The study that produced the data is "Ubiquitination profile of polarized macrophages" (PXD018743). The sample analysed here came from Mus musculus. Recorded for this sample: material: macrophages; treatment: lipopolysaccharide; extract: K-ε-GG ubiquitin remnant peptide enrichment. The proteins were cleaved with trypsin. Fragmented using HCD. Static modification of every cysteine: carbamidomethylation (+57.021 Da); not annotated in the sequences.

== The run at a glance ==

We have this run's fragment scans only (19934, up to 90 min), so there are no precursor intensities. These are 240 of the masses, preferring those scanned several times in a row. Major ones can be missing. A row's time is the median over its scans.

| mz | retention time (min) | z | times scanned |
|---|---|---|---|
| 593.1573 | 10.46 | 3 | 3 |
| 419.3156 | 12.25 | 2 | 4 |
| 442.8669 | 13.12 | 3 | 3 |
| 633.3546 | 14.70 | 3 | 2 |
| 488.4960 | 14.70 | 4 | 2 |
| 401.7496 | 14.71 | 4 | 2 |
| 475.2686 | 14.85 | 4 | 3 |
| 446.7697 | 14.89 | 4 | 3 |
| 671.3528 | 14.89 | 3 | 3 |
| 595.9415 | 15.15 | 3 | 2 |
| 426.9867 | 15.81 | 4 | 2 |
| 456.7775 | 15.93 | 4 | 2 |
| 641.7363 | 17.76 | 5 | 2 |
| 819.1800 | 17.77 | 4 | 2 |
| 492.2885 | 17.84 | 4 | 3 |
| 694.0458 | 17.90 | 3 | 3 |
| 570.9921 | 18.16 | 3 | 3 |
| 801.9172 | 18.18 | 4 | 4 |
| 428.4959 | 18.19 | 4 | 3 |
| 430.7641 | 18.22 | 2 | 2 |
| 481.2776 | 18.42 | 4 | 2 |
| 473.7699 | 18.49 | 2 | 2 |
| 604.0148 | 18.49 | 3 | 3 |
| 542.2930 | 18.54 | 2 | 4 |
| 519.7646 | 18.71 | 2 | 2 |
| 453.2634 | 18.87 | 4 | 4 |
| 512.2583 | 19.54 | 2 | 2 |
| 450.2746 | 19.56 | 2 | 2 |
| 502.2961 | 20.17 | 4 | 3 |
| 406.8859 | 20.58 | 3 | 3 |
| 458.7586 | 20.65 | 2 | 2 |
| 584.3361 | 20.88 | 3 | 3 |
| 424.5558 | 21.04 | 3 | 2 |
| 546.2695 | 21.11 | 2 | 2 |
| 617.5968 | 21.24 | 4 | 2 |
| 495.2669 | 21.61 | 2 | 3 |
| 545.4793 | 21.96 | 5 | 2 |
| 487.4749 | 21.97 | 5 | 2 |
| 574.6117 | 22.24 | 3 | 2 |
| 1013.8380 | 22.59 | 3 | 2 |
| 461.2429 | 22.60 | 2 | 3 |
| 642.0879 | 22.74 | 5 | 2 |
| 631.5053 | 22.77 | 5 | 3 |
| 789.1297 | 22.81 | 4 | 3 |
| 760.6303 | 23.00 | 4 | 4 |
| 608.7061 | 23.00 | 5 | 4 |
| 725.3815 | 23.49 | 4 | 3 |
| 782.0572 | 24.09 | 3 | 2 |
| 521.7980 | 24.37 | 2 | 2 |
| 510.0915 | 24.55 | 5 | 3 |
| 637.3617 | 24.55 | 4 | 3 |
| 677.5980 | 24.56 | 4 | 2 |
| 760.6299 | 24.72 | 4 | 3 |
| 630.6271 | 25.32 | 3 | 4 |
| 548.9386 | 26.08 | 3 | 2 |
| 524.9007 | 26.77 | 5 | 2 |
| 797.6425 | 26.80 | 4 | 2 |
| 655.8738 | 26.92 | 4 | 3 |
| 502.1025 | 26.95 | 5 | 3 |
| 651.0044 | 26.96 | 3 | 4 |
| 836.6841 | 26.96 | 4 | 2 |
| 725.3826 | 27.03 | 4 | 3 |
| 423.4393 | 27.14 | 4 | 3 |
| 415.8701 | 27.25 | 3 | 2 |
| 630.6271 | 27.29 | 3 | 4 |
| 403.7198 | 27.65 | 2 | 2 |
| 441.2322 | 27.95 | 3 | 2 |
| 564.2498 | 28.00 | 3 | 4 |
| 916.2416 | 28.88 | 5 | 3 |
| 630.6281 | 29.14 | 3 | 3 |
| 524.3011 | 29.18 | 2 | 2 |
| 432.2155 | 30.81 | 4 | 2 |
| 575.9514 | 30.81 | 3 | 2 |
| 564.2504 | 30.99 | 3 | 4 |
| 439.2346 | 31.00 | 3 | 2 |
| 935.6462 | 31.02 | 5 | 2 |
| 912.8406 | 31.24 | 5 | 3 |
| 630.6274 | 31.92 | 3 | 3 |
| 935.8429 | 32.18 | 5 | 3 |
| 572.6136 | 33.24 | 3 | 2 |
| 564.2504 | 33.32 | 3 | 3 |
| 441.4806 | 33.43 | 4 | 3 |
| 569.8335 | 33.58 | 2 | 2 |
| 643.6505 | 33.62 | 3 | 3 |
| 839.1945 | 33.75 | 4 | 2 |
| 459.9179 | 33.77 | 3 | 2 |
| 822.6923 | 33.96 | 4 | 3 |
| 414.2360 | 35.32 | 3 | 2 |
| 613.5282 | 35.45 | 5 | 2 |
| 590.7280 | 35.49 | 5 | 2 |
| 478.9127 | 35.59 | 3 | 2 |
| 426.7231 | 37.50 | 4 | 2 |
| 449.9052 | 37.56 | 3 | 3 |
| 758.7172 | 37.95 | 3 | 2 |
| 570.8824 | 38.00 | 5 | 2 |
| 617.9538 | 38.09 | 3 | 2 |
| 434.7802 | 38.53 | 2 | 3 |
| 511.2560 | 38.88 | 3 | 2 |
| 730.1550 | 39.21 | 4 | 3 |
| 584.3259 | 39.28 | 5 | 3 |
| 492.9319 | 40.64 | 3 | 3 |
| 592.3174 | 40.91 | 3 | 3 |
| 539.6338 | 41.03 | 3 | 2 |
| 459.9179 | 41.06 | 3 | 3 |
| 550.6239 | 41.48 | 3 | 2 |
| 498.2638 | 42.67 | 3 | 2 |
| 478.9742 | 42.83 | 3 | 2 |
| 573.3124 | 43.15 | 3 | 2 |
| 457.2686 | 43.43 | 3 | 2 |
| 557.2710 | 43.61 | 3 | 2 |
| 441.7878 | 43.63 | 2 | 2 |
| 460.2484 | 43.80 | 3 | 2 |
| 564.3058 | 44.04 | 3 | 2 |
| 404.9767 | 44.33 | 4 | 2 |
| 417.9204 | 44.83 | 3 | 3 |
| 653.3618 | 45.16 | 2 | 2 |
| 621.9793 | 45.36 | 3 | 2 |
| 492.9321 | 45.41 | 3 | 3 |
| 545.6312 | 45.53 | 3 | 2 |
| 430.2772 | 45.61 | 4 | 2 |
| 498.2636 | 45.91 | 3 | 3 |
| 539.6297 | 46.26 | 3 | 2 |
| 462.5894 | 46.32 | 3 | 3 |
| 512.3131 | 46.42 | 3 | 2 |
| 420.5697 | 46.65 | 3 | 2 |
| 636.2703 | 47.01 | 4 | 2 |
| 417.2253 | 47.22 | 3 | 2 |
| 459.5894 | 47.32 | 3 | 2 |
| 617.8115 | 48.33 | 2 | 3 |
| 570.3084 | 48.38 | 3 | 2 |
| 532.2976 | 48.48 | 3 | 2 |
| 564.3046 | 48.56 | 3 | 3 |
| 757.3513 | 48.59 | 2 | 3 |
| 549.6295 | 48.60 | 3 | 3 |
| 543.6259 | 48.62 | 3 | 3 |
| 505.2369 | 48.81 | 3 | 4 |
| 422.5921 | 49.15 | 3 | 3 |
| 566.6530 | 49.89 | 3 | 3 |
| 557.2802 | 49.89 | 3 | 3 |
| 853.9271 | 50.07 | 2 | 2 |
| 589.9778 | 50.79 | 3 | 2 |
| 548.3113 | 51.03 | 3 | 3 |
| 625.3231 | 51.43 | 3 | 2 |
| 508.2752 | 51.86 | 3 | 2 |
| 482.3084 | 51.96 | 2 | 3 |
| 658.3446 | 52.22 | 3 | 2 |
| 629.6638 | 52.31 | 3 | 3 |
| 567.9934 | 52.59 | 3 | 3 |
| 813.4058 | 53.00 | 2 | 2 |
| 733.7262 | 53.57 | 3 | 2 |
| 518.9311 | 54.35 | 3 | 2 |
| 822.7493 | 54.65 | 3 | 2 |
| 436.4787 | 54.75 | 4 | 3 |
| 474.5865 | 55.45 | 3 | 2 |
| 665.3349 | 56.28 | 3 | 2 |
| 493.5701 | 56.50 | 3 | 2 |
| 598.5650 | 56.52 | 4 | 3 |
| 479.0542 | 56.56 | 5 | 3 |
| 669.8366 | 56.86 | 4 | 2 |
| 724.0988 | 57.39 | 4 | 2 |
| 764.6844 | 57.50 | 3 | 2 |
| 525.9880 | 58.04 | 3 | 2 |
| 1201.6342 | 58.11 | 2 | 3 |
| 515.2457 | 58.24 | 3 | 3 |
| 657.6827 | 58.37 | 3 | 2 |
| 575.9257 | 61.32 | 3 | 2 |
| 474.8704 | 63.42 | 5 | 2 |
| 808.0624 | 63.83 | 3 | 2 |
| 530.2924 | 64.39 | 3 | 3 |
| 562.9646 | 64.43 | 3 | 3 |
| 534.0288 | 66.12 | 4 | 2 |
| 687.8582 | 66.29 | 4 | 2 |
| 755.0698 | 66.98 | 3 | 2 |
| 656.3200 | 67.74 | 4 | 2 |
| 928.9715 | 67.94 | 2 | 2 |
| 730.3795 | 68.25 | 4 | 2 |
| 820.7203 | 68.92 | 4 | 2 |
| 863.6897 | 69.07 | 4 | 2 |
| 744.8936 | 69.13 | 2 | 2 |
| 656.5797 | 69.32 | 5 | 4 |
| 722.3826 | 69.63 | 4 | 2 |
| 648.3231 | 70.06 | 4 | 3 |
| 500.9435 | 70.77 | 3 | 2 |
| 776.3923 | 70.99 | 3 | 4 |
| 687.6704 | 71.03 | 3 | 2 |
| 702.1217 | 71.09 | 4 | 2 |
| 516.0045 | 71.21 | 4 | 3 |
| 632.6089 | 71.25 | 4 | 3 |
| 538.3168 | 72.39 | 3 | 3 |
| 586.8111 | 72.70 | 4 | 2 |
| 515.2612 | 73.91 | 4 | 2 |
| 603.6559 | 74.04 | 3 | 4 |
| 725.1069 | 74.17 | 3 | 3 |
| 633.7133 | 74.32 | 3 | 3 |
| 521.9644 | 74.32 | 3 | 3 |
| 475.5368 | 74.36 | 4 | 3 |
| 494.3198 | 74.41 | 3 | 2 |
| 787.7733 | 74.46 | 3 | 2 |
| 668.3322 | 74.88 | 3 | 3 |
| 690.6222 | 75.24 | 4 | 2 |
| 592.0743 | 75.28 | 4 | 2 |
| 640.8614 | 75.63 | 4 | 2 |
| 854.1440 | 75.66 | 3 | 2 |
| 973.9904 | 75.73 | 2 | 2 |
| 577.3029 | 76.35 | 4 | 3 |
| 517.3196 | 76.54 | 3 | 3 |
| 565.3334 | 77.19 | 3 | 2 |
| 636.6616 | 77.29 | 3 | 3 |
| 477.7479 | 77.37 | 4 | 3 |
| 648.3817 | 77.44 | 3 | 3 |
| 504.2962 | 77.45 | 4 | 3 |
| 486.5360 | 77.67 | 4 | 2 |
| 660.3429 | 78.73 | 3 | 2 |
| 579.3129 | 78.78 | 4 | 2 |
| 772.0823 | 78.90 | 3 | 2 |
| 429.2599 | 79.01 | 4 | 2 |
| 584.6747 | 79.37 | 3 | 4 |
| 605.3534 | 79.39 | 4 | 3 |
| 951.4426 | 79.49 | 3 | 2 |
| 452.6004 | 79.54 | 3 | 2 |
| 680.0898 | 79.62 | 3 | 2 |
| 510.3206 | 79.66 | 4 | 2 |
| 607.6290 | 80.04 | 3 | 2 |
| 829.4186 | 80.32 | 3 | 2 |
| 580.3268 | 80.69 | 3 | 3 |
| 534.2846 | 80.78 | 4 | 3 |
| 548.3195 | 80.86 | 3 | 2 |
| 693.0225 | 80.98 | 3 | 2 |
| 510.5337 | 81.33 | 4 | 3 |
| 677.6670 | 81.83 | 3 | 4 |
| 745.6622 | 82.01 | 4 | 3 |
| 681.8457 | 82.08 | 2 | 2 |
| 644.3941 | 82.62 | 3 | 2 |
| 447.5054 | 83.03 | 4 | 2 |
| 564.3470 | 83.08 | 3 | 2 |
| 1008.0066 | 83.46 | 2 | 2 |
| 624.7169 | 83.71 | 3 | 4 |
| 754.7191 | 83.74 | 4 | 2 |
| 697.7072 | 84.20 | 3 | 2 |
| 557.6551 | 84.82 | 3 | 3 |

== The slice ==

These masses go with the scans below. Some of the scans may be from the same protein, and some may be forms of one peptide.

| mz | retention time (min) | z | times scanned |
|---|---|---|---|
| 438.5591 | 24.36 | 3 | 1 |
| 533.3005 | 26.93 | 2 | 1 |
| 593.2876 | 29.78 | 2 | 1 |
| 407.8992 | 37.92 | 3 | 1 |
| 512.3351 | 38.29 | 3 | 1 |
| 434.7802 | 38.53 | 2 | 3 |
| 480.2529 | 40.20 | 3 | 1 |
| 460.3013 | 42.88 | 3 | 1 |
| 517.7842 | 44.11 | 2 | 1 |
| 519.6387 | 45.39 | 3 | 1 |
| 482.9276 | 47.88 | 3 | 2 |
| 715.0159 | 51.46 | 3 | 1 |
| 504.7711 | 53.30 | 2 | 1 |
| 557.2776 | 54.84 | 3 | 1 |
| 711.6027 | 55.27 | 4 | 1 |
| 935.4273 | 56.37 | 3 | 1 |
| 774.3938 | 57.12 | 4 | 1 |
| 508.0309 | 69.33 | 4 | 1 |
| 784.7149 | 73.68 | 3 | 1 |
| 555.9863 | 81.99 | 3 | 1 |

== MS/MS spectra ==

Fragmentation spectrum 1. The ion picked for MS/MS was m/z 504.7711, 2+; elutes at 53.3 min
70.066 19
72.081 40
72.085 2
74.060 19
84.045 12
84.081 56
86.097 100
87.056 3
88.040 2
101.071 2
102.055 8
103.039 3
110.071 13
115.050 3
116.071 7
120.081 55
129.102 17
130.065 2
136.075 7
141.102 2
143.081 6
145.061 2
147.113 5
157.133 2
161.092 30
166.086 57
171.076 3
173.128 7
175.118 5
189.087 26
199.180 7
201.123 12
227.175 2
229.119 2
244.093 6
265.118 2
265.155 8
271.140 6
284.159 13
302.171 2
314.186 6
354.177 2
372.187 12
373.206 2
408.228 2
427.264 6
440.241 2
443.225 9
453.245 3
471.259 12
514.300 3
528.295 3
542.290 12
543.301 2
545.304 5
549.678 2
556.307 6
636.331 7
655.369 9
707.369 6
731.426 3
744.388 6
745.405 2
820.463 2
Suggested sequence: TSLAK[+114.0429]EVF (confident, 98%)
Source protein: BTB/POZ domain-containing protein KCTD12 (Kctd12, Q6WVG3)
Matched peaks:
  72.081 immonium V
  74.060 a1
  84.045 immonium E-H2O
  86.097 immonium L/I
  102.055 immonium E
  120.081 immonium F
  161.092 a2
  166.086 y1
  171.076 b2-H2O
  173.128 internal SL-CO
  189.087 b2
  201.123 internal SL
  229.119 internal EV
  265.155 y2
  284.159 b3-H2O
  302.171 b3
  354.177 internal K[+114.0429]E-H2O
  372.187 internal K[+114.0429]E
  373.206 b4
  427.264 internal LAK[+114.0429]
  443.225 internal AK[+114.0429]E
  453.245 internal K[+114.0429]EV-H2O
  471.259 internal K[+114.0429]EV
  514.300 internal SLAK[+114.0429]
  542.290 internal AK[+114.0429]EV
  556.307 internal LAK[+114.0429]E
  636.331 y4
  707.369 y5
  744.388 b6
  820.463 y6

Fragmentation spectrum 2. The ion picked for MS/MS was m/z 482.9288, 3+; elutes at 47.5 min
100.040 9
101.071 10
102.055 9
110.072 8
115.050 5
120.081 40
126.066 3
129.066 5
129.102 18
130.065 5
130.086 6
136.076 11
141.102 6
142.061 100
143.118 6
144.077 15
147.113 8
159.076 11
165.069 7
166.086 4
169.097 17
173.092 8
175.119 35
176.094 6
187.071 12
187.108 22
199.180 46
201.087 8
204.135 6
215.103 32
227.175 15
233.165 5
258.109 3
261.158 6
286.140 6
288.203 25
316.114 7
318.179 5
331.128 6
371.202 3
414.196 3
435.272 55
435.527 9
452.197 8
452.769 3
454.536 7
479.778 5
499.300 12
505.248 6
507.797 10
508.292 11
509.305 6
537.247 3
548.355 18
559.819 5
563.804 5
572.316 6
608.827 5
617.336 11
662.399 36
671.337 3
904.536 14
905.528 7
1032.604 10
Suggested sequence: no peptide assigned

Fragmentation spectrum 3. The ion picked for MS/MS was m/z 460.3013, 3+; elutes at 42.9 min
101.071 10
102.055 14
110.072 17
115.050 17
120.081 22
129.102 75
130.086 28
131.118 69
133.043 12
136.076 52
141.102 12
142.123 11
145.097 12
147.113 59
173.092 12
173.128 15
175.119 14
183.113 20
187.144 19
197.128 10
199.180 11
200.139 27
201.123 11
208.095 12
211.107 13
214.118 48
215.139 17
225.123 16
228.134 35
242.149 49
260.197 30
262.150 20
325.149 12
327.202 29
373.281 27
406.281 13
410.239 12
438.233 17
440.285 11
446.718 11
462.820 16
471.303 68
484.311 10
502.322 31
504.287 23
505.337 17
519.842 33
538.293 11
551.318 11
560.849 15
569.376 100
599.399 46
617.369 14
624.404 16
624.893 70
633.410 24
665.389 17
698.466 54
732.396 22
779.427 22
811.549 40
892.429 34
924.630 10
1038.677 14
Suggested sequence: LQVNILVKPARK (confident, 99%)
Source protein: Platelet glycoprotein 4 (Cd36, Q08857)
Matched peaks:
  101.071 immonium Q
  129.102 y1-H2O
  130.086 y1-NH3
  147.113 y1
  200.139 internal QV-CO
  214.118 internal VN
  225.123 b2-NH3
  228.134 internal QV
  242.149 b2
  327.202 internal VNI
  406.281 y7^2
  438.233 b4-NH3
  440.285 internal VNIL
  462.820 y8^2
  471.303 y4
  519.842 y9^2
  551.318 b5-NH3
  569.376 y10^2
  599.399 y5
  624.893 y11-NH3^2
  633.410 y11^2
  698.466 y6
  811.549 y7
  924.630 y8
  1038.677 y9

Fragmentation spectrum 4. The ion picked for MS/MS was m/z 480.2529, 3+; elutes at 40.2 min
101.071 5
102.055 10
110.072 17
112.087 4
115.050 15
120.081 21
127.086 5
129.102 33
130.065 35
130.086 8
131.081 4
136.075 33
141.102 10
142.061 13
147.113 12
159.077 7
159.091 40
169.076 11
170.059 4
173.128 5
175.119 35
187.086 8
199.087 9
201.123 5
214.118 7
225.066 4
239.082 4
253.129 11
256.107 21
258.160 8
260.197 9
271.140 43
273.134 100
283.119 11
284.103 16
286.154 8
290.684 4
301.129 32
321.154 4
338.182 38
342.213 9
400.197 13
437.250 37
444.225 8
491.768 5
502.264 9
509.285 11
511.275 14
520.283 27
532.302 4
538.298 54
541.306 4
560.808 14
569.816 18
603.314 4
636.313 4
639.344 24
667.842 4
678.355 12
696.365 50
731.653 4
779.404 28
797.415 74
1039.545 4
Suggested sequence: NWVK[+114.0429]TGTTVYR (confident, 99%)
Source protein: Platelet glycoprotein 4 (Cd36, Q08857)
Matched peaks:
  112.087 immonium R-NH3
  131.081 internal TG-CO
  136.075 immonium Y
  159.077 internal TG
  159.091 immonium W
  173.128 internal TV-CO
  175.119 y1
  201.123 internal TV
  258.160 internal WV-CO
  273.134 a2
  283.119 b2-H2O
  284.103 b2-NH3
  286.154 internal WV
  301.129 b2
  321.154 y2-NH3
  338.182 y2
  342.213 internal VK[+114.0429]
  400.197 b3
  437.250 y3
  502.264 internal K[+114.0429]TGT
  511.275 y8-H2O^2
  520.283 y8^2
  538.298 y4
  560.808 y9-H2O^2
  569.816 y9^2
  639.344 y5
  678.355 y6-H2O
  696.365 y6
  779.404 y7-H2O
  797.415 y7
  1039.545 y8

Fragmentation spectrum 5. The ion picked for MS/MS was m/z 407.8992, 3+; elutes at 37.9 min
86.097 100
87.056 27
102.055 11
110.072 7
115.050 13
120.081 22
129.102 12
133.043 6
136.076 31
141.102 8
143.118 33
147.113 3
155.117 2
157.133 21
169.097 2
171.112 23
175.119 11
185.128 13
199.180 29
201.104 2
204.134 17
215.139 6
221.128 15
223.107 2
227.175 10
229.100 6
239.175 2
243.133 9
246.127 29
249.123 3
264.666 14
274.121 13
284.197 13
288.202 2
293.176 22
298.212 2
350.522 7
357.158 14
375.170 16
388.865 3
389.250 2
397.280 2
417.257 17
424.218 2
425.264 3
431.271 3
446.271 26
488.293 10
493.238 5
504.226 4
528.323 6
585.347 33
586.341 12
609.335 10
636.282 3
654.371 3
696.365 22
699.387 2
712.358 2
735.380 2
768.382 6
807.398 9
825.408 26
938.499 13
Suggested sequence: VAIIESYK[+114.0429]GK (confident, 99%)
Source protein: Platelet glycoprotein 4 (Cd36, Q08857)
Matched peaks:
  86.097 immonium L/I
  102.055 immonium E
  129.102 y1-H2O
  136.076 immonium Y
  143.118 a2
  147.113 y1
  157.133 internal AI-CO
  171.112 b2
  185.128 internal AI
  199.180 internal II-CO
  204.134 y2
  215.139 internal IE-CO
  227.175 internal II
  243.133 internal IE
  284.197 b3
  298.212 internal AII
  397.280 b4
  446.271 y3
  493.238 internal SYK[+114.0429]
  609.335 y4
  696.365 y5
  807.398 y6-H2O
  825.408 y6
  938.499 y7

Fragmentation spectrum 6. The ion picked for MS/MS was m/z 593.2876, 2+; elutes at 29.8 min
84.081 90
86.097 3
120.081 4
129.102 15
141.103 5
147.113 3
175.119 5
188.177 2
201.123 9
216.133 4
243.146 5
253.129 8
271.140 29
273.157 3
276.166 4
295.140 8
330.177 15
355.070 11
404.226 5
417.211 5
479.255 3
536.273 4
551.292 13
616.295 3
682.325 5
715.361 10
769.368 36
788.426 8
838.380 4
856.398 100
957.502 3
Suggested sequence: SK[+114.0429]SSMFQTR (confident, 99%)
Source protein: Platelet glycoprotein 4 (Cd36, Q08857)
Matched peaks:
  120.081 immonium F
  175.119 y1
  276.166 y2
  330.177 b2
  404.226 y3
  417.211 b3
  551.292 y4
  682.325 y5
  769.368 y6
  838.380 y7-H2O
  856.398 y7

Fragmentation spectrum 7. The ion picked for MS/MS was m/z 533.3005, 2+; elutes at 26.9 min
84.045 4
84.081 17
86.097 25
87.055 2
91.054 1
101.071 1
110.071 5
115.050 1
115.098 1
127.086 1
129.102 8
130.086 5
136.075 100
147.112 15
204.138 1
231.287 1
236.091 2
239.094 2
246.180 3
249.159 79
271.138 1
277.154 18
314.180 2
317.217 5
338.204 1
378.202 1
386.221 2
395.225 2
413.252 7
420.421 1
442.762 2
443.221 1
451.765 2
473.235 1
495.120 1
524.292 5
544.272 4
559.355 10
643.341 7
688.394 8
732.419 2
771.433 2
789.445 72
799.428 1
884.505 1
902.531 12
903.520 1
Suggested sequence: YLTEK[+114.0429]AVK (confident, 99%)
Source protein: Transmembrane protein 41B (Tmem41b, Q8K1A5)
Matched peaks:
  84.045 immonium E-H2O
  84.081 immonium K-NH3
  86.097 immonium L/I
  129.102 y1-H2O
  130.086 y1-NH3
  136.075 immonium Y
  147.112 y1
  246.180 y2
  249.159 a2
  277.154 b2
  314.180 internal K[+114.0429]A
  317.217 y3
  378.202 b3
  386.221 y6-H2O^2
  395.225 y6^2
  413.252 internal K[+114.0429]AV
  442.762 y7-H2O^2
  443.221 internal EK[+114.0429]A
  451.765 y7^2
  473.235 internal TEK[+114.0429]
  524.292 parent-H2O^2
  544.272 internal TEK[+114.0429]A
  559.355 y4
  688.394 y5
  771.433 y6-H2O
  789.445 y6
  902.531 y7

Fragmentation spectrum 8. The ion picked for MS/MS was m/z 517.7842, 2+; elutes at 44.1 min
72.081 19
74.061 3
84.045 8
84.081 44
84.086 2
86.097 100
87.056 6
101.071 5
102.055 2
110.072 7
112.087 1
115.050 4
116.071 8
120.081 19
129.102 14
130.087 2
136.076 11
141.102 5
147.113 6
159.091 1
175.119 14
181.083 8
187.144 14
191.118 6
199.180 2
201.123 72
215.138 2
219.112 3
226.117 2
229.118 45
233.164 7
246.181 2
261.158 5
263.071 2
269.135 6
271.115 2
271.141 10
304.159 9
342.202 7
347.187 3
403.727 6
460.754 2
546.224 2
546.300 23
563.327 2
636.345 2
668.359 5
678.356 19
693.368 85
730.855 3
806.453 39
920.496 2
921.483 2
Suggested sequence: DLIFK[+114.0429]ER (probable, 95%)
Source protein: Ras-related GTP-binding protein A (Rraga, Q80X95) (or a close relative)
Matched peaks:
  84.045 immonium E-H2O
  86.097 immonium L/I
  102.055 immonium E
  112.087 immonium R-NH3
  120.081 immonium F
  175.119 y1
  201.123 a2
  229.118 b2
  233.164 internal IF-CO
  261.158 internal IF
  304.159 y2
  342.202 b3
  347.187 y4^2
  403.727 y5^2
  546.300 y3
  693.368 y4
  806.453 y5

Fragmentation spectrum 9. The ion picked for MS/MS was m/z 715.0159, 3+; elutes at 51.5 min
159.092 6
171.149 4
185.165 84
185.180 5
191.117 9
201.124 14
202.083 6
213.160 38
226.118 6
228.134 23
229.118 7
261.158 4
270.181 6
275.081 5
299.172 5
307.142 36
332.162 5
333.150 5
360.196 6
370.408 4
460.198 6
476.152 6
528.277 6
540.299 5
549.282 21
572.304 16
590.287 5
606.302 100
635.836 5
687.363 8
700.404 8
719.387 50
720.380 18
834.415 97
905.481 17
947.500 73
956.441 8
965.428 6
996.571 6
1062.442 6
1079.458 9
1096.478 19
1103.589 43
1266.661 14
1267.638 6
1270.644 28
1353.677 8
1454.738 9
Suggested sequence: VISNNCTSYGVLDIGK[+114.0429]CK selected as M+1 (confident, 99%)
Source protein: Platelet glycoprotein 4 (Cd36, Q08857)
Matched peaks:
  185.165 a2
  201.124 internal IS
  202.083 internal SN
  213.160 b2
  229.118 internal LD
  270.181 internal GVL
  275.081 internal NC
  307.142 y2
  360.196 y5^2
  460.198 internal GK[+114.0429]C
  528.277 b5
  549.282 y3
  606.302 y4
  719.387 y5
  834.415 y6
  947.500 y7
  956.441 y16-H2O^2
  1079.458 b10-NH3
  1096.478 b10
  1103.589 y9
  1266.661 y10
  1353.677 y11
  1454.738 y12

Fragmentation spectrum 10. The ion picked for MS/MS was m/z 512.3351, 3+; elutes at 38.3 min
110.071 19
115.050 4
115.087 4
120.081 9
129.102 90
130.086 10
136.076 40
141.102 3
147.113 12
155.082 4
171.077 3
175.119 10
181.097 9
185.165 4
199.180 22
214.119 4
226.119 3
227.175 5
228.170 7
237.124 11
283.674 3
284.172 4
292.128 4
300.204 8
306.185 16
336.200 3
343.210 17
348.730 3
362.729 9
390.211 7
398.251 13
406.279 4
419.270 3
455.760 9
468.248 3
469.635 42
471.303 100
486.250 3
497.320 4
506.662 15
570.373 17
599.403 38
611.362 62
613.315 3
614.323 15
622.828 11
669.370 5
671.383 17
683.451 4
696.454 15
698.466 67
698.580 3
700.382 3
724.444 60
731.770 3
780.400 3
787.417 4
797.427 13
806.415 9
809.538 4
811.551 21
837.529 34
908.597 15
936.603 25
Against scan 3, this peptide measures about 156.10 Da heavier. The peaks in common include that scan's y1, y4, y5, y6, y7 and y7^2. Shifted by that mass: that scan's b2 to 398.251 (b3 here).
Suggested sequence: RLQVNILVKPARK (confident, 99%)
Source protein: Platelet glycoprotein 4 (Cd36, Q08857)
Matched peaks:
  129.102 y1-H2O
  130.086 y1-NH3
  147.113 y1
  199.180 internal IL-CO
  214.119 internal VN
  227.175 internal IL
  228.170 internal VK
  300.204 y5^2
  306.185 b5^2
  362.729 b6^2
  398.251 b3
  406.279 y7^2
  419.270 b7^2
  471.303 y4
  497.320 b4
  506.662 parent-NH3^3
  599.403 y5
  611.362 b5
  696.454 a6
  698.466 y6
  724.444 b6
  809.538 a7
  811.551 y7
  837.529 b7
  936.603 b8

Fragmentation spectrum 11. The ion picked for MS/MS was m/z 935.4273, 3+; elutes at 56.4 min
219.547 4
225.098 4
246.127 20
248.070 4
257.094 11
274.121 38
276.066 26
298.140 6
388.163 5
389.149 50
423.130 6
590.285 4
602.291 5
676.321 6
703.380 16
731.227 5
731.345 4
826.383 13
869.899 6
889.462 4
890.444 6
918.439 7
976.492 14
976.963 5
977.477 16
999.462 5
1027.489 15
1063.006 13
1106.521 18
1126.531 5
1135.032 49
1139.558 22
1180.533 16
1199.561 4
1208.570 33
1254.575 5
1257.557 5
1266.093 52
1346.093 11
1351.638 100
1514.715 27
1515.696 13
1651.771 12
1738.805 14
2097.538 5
Suggested sequence: LCDFGSATTISHYPDYSWSAQK[+114.0429]R (confident, 99%)
Source protein: Cyclin-G-associated kinase (Gak, Q99KY4)
Matched peaks:
  225.098 internal SH
  246.127 a2
  248.070 internal CD-CO
  274.121 b2
  276.066 internal CD
  388.163 internal SHY
  389.149 b3
  423.130 internal CDF
  676.321 y10^2
  703.380 y5
  826.383 y12^2
  869.899 y13^2
  889.462 y6
  976.492 y7
  976.963 y15^2
  1027.489 y16^2
  1063.006 y17^2
  1106.521 y18^2
  1135.032 y19^2
  1139.558 y8
  1199.561 y20-H2O^2
  1208.570 y20^2
  1254.575 y9
  1257.557 y21-NH3^2
  1346.093 y22^2
  1351.638 y10
  1651.771 y12
  1738.805 y13

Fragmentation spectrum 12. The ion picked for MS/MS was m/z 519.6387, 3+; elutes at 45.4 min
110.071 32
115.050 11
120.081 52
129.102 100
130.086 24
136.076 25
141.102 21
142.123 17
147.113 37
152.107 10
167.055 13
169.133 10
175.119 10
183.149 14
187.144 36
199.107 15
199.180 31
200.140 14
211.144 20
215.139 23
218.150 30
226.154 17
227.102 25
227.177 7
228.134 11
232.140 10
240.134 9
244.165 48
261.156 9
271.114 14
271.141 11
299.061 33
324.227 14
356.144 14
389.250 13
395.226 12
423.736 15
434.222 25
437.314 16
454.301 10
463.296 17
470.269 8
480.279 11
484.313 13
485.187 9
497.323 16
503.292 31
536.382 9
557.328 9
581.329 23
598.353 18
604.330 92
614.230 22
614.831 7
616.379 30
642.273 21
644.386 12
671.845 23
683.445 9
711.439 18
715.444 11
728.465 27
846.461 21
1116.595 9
Suggested sequence: KELINIK[+114.0429]GISEAK (confident, 99%)
Source protein: DNA repair protein RAD51 homolog 1 (Rad51, Q08297)
Matched peaks:
  129.102 y1-H2O
  130.086 y1-NH3
  147.113 y1
  200.140 y2-H2O
  218.150 y2
  240.134 b2-H2O
  423.736 y7^2
  434.222 y4
  454.301 internal LINI
  470.269 internal NIK[+114.0429]
  480.279 y8^2
  484.313 b4
  581.329 b5-NH3
  598.353 b5
  604.330 y6
  683.445 a6
  711.439 b6
  846.461 y7

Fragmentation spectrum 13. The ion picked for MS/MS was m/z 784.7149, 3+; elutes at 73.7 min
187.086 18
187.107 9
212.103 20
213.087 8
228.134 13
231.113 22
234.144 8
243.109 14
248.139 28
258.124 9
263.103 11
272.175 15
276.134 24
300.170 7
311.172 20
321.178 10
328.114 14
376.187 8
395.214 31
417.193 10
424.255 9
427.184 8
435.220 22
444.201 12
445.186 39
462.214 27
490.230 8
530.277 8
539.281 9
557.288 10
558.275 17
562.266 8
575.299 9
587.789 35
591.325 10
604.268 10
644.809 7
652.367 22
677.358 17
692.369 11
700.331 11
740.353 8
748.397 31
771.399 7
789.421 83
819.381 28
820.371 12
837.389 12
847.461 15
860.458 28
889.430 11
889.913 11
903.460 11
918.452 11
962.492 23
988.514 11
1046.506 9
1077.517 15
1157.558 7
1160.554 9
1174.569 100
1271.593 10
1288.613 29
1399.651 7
Suggested sequence: QFWIFDVQNPDDVAK[+114.0429]NSSK (confident, 99%)
Source protein: Platelet glycoprotein 4 (Cd36, Q08857)
Matched peaks:
  212.103 internal NP
  213.087 internal PD
  228.134 internal VQ
  234.144 y2
  243.109 internal QN
  248.139 a2
  258.124 b2-H2O
  263.103 internal FD
  272.175 internal WI-CO
  276.134 b2
  300.170 internal WI
  321.178 y3
  328.114 internal PDD
  376.187 internal IFD
  427.184 internal PDDV
  435.220 y4
  444.201 b3-H2O
  445.186 b3-NH3
  462.214 b3
  490.230 internal FDVQ
  557.288 b4-H2O
  558.275 b4-NH3
  562.266 internal WIFD
  575.299 b4
  587.789 y10^2
  644.809 y11^2
  677.358 y5
  700.331 y12-NH3^2
  740.353 internal PDDVAK[+114.0429]
  748.397 y6
  819.381 b6-H2O
  820.371 b6-NH3
  837.389 b6
  847.461 y7
  889.430 y15^2
  918.452 b7-H2O
  962.492 y8
  1046.506 b8-H2O
  1077.517 y9
  1160.554 b9-H2O
  1174.569 y10
  1271.593 y11-NH3
  1288.613 y11
  1399.651 y12-NH3

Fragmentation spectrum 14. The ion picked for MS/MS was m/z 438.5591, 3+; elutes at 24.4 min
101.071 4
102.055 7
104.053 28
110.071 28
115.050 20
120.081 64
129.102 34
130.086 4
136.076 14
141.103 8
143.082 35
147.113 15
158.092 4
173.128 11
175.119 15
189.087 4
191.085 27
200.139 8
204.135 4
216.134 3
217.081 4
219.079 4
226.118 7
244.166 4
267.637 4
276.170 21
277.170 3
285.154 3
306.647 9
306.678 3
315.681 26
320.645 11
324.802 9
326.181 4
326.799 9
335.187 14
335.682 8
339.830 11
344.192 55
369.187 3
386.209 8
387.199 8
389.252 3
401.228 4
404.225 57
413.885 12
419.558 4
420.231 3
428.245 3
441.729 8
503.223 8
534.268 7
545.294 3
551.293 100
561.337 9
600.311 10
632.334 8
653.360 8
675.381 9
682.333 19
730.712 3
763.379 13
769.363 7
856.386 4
Compared with scan 6, this peptide measures about 128.09 Da heavier. Shared peaks include scan 6's y1, y2, y3, y4, y5, y6 and y7.
Suggested sequence: KSK[+114.0429]SSMFQTR (probable, 95%) / K[+114.0429]SKSSMFQTR (unlikely, 5%)
The fragments leave the site open.
Source protein: Platelet glycoprotein 4 (Cd36, Q08857)
Matched peaks (first sequence):
  101.071 immonium Q
  104.053 immonium M
  120.081 immonium F
  158.092 y1-NH3
  175.119 y1
  191.085 internal SM-CO
  216.134 b2
  219.079 internal SM
  267.637 y4-NH3^2
  276.170 y2
  386.209 y3-H2O
  387.199 y3-NH3
  404.225 y3
  534.268 y4-NH3
  551.293 y4
  632.334 b5
  682.333 y5
  763.379 b6
  769.363 y6
  856.386 y7

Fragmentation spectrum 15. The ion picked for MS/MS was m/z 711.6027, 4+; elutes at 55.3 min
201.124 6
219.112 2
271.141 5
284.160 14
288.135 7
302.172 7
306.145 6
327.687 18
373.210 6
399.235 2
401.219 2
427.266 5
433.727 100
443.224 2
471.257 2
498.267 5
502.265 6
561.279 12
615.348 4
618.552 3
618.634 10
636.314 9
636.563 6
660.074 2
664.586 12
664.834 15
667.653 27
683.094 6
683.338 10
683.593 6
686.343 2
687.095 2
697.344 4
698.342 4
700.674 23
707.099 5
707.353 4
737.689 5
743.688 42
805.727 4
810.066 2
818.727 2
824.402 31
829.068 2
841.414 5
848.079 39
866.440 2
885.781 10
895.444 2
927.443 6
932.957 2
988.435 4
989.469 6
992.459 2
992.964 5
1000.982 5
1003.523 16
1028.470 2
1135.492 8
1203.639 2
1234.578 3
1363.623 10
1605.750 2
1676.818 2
Suggested sequence: TSLAK[+114.0429]EVFGDTLNESRDPDRPPER (confident, 99%)
Source protein: BTB/POZ domain-containing protein KCTD12 (Kctd12, Q6WVG3)
Matched peaks:
  201.124 internal SL
  284.160 b3-H2O
  302.172 b3
  327.687 y5^2
  373.210 b4
  401.219 y3
  427.266 internal LAK[+114.0429]
  433.727 y7^2
  443.224 internal AK[+114.0429]E
  471.257 internal K[+114.0429]EV
  498.267 y4
  561.279 y14^3
  615.348 b5
  618.634 y16^3
  636.314 y21^4
  636.563 y21^4 M+1
  664.586 y22^4
  664.834 y22^4 M+1
  667.653 y17^3
  686.343 y23^4
  700.674 y18^3
  707.099 parent-H2O^4
  707.353 parent-NH3^4
  743.688 y19^3
  824.402 y20^3
  841.414 y14^2
  848.079 y21^3
  866.440 y7
  885.781 y22^3
  927.443 y16^2
  989.469 b17^2
  992.459 y17-NH3^2
  992.964 y17-NH3^2 M+1
  1000.982 y17^2

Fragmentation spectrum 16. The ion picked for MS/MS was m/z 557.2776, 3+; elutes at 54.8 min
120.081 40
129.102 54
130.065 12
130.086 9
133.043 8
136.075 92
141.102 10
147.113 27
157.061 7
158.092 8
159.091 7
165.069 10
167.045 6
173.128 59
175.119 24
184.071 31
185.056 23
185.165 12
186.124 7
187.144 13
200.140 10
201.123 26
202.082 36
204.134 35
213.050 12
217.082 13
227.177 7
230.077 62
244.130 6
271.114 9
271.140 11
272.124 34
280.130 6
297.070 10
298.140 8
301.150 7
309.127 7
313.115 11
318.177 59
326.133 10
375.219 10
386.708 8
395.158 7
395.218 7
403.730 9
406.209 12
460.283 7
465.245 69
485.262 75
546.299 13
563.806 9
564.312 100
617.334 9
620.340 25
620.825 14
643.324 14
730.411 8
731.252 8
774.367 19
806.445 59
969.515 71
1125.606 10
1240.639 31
Suggested sequence: NDTVDGVYK[+114.0429]VFNGK (confident, 99%)
Source protein: Platelet glycoprotein 4 (Cd36, Q08857)
Matched peaks:
  120.081 immonium F
  129.102 y1-H2O
  130.086 y1-NH3
  136.075 immonium Y
  147.113 y1
  173.128 internal TV-CO
  186.124 y2-H2O
  201.123 internal TV
  202.082 a2
  204.134 y2
  213.050 b2-NH3
  217.082 internal DT
  230.077 b2
  272.124 internal VDG
  301.150 y3-NH3
  313.115 b3-H2O
  318.177 y3
  395.218 y6-NH3^2
  403.730 y6^2
  406.209 internal YK[+114.0429]
  465.245 y4
  485.262 y7^2
  564.312 y5
  620.825 y10^2
  806.445 y6
  969.515 y7
  1125.606 y9
  1240.639 y10

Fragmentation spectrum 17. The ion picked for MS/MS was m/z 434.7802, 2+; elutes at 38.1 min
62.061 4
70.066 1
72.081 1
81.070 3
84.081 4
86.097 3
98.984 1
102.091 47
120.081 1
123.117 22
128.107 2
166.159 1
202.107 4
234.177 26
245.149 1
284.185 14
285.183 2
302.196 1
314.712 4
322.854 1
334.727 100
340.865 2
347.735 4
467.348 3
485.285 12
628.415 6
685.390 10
Suggested sequence: no reliable match

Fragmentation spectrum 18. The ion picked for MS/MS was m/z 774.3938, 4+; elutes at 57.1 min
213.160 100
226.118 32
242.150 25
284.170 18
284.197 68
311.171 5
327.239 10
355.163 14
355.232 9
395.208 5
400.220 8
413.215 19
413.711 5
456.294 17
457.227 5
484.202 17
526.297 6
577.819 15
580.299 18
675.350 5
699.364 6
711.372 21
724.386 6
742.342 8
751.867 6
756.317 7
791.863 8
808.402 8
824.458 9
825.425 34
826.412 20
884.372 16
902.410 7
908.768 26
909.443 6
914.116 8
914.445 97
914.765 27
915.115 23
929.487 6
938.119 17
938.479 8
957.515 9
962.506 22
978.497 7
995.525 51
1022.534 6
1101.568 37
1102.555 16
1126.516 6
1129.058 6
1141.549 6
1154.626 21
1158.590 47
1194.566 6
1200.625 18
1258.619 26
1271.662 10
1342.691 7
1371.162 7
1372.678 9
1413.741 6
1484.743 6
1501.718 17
Suggested sequence: VLAAPQEESNAQK[+114.0429]IEDVYGLNGQIEHK (confident, 99%)
Source protein: Lipid droplet-associated hydrolase (Ldah, Q8BVA5)
Matched peaks:
  213.160 b2
  284.170 y2
  284.197 b3
  327.239 a4
  355.163 internal PQE
  355.232 b4
  395.208 y3-H2O
  413.215 y3
  457.227 internal IEDV
  484.202 internal PQEE
  526.297 y4
  711.372 y6
  808.402 y7-NH3
  825.425 y7
  914.116 y23^3
  978.497 y9-NH3
  995.525 y9
  1129.058 y19^2
  1141.549 y10-NH3
  1158.590 y10
  1372.678 y12
  1501.718 y13

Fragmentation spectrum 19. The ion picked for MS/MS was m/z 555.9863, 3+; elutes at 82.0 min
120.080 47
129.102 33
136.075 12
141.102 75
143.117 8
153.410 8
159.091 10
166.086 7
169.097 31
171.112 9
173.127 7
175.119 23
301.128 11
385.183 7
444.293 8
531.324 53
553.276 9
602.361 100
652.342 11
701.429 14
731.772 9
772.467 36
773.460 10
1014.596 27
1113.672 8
Suggested sequence: APPTWVK[+114.0429]AVASVLGR (confident, 99%)
Source protein: (Lyso)-N-acylphosphatidylethanolamine lipase (Abhd4, Q8VD66)
Matched peaks:
  141.102 a2
  143.117 internal AV-CO
  159.091 immonium W
  169.097 b2
  171.112 internal AV
  175.119 y1
  385.183 internal PTW
  444.293 y4
  531.324 y5
  553.276 b5
  602.361 y6
  652.342 b6
  701.429 y7
  772.467 y8
  1014.596 y9
  1113.672 y10

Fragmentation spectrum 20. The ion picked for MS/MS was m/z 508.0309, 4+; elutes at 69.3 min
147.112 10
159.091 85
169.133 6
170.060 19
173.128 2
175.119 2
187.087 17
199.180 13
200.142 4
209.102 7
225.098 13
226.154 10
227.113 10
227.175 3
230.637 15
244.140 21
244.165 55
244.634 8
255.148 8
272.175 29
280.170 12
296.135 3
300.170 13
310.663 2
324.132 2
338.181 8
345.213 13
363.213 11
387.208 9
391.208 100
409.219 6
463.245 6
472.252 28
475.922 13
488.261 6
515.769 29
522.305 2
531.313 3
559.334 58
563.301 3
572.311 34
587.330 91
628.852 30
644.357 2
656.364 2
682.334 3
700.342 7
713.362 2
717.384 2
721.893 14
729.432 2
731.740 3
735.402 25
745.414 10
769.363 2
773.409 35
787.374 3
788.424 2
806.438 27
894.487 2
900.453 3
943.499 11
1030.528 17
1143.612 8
Suggested sequence: SRFPVWIISHAGFSVTPK (confident, 99%)
Source protein: Lipid droplet-associated hydrolase (Ldah, Q8BVA5)
Matched peaks:
  147.112 y1
  159.091 immonium W
  199.180 internal II-CO
  209.102 internal HA
  225.098 internal SH
  226.154 y2-H2O
  227.113 b2-NH3
  227.175 internal II
  244.140 b2
  244.165 y2
  244.634 b4^2
  272.175 internal WI-CO
  296.135 internal SHA
  300.170 internal WI
  338.181 internal ISH
  345.213 y3
  363.213 a3
  387.208 b6^2
  391.208 b3
  409.219 internal ISHA
  463.245 y9-H2O^2
  472.252 y9^2
  488.261 b4
  515.769 y10^2
  531.313 y5
  559.334 a5
  563.301 y11-H2O^2
  572.311 y11^2
  587.330 b5
  628.852 y12^2
  721.893 y13^2
  735.402 y7
  745.414 a6
  773.409 b6
  788.424 y8-H2O
  806.438 y8
  943.499 y9
  1030.528 y10
  1143.612 y11

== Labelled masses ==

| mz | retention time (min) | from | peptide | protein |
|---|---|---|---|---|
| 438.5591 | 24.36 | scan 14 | KSK[+114.0429]SSMFQTR (site uncertain) | Cd36 |
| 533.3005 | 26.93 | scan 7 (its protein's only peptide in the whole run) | YLTEK[+114.0429]AVK | Tmem41b (rests on one peptide) |
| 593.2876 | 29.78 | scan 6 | SK[+114.0429]SSMFQTR | Cd36 |
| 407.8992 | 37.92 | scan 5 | VAIIESYK[+114.0429]GK | Cd36 |
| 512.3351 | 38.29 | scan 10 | RLQVNILVKPARK | Cd36 |
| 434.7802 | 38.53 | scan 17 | no label | - |
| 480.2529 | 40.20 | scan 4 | NWVK[+114.0429]TGTTVYR | Cd36 |
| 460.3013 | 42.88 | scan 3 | LQVNILVKPARK | Cd36 |
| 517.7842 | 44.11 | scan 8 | DLIFK[+114.0429]ER | Rraga (or a close relative) |
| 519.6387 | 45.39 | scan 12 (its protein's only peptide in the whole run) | KELINIK[+114.0429]GISEAK | Rad51 (rests on one peptide) |
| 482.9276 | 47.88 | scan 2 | no label | - |
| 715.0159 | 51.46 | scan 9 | VISNNCTSYGVLDIGK[+114.0429]CK selected as M+1 | Cd36 |
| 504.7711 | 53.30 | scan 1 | TSLAK[+114.0429]EVF | Kctd12 |
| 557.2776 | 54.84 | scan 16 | NDTVDGVYK[+114.0429]VFNGK | Cd36 |
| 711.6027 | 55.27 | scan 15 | TSLAK[+114.0429]EVFGDTLNESRDPDRPPER | Kctd12 |
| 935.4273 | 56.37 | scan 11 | LCDFGSATTISHYPDYSWSAQK[+114.0429]R | Gak |
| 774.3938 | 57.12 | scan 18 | VLAAPQEESNAQK[+114.0429]IEDVYGLNGQIEHK | Ldah |
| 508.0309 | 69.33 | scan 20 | SRFPVWIISHAGFSVTPK | Ldah |
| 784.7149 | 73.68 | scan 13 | QFWIFDVQNPDDVAK[+114.0429]NSSK | Cd36 |
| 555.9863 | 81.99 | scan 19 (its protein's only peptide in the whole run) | APPTWVK[+114.0429]AVASVLGR | Abhd4 (rests on one peptide) |

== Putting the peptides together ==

- Scans 1 and 15: 2 peptides of BTB/POZ domain-containing protein KCTD12 (Kctd12, Q6WVG3). These scans cover residues 244-267 of its 327 residues.
- Scans 3, 4, 5, 6, 9, 10, 13, 14 and 16: 9 peptides of Platelet glycoprotein 4 (Cd36, Q08857). These scans cover residues 53-82, 164-173, 205-218, 224-233, 317-334 and 386-398 of its 472 residues.
- Scans 18 and 20: 2 peptides of Lipid droplet-associated hydrolase (Ldah, Q8BVA5). These scans cover residues 73-90 and 94-120 of its 326 residues.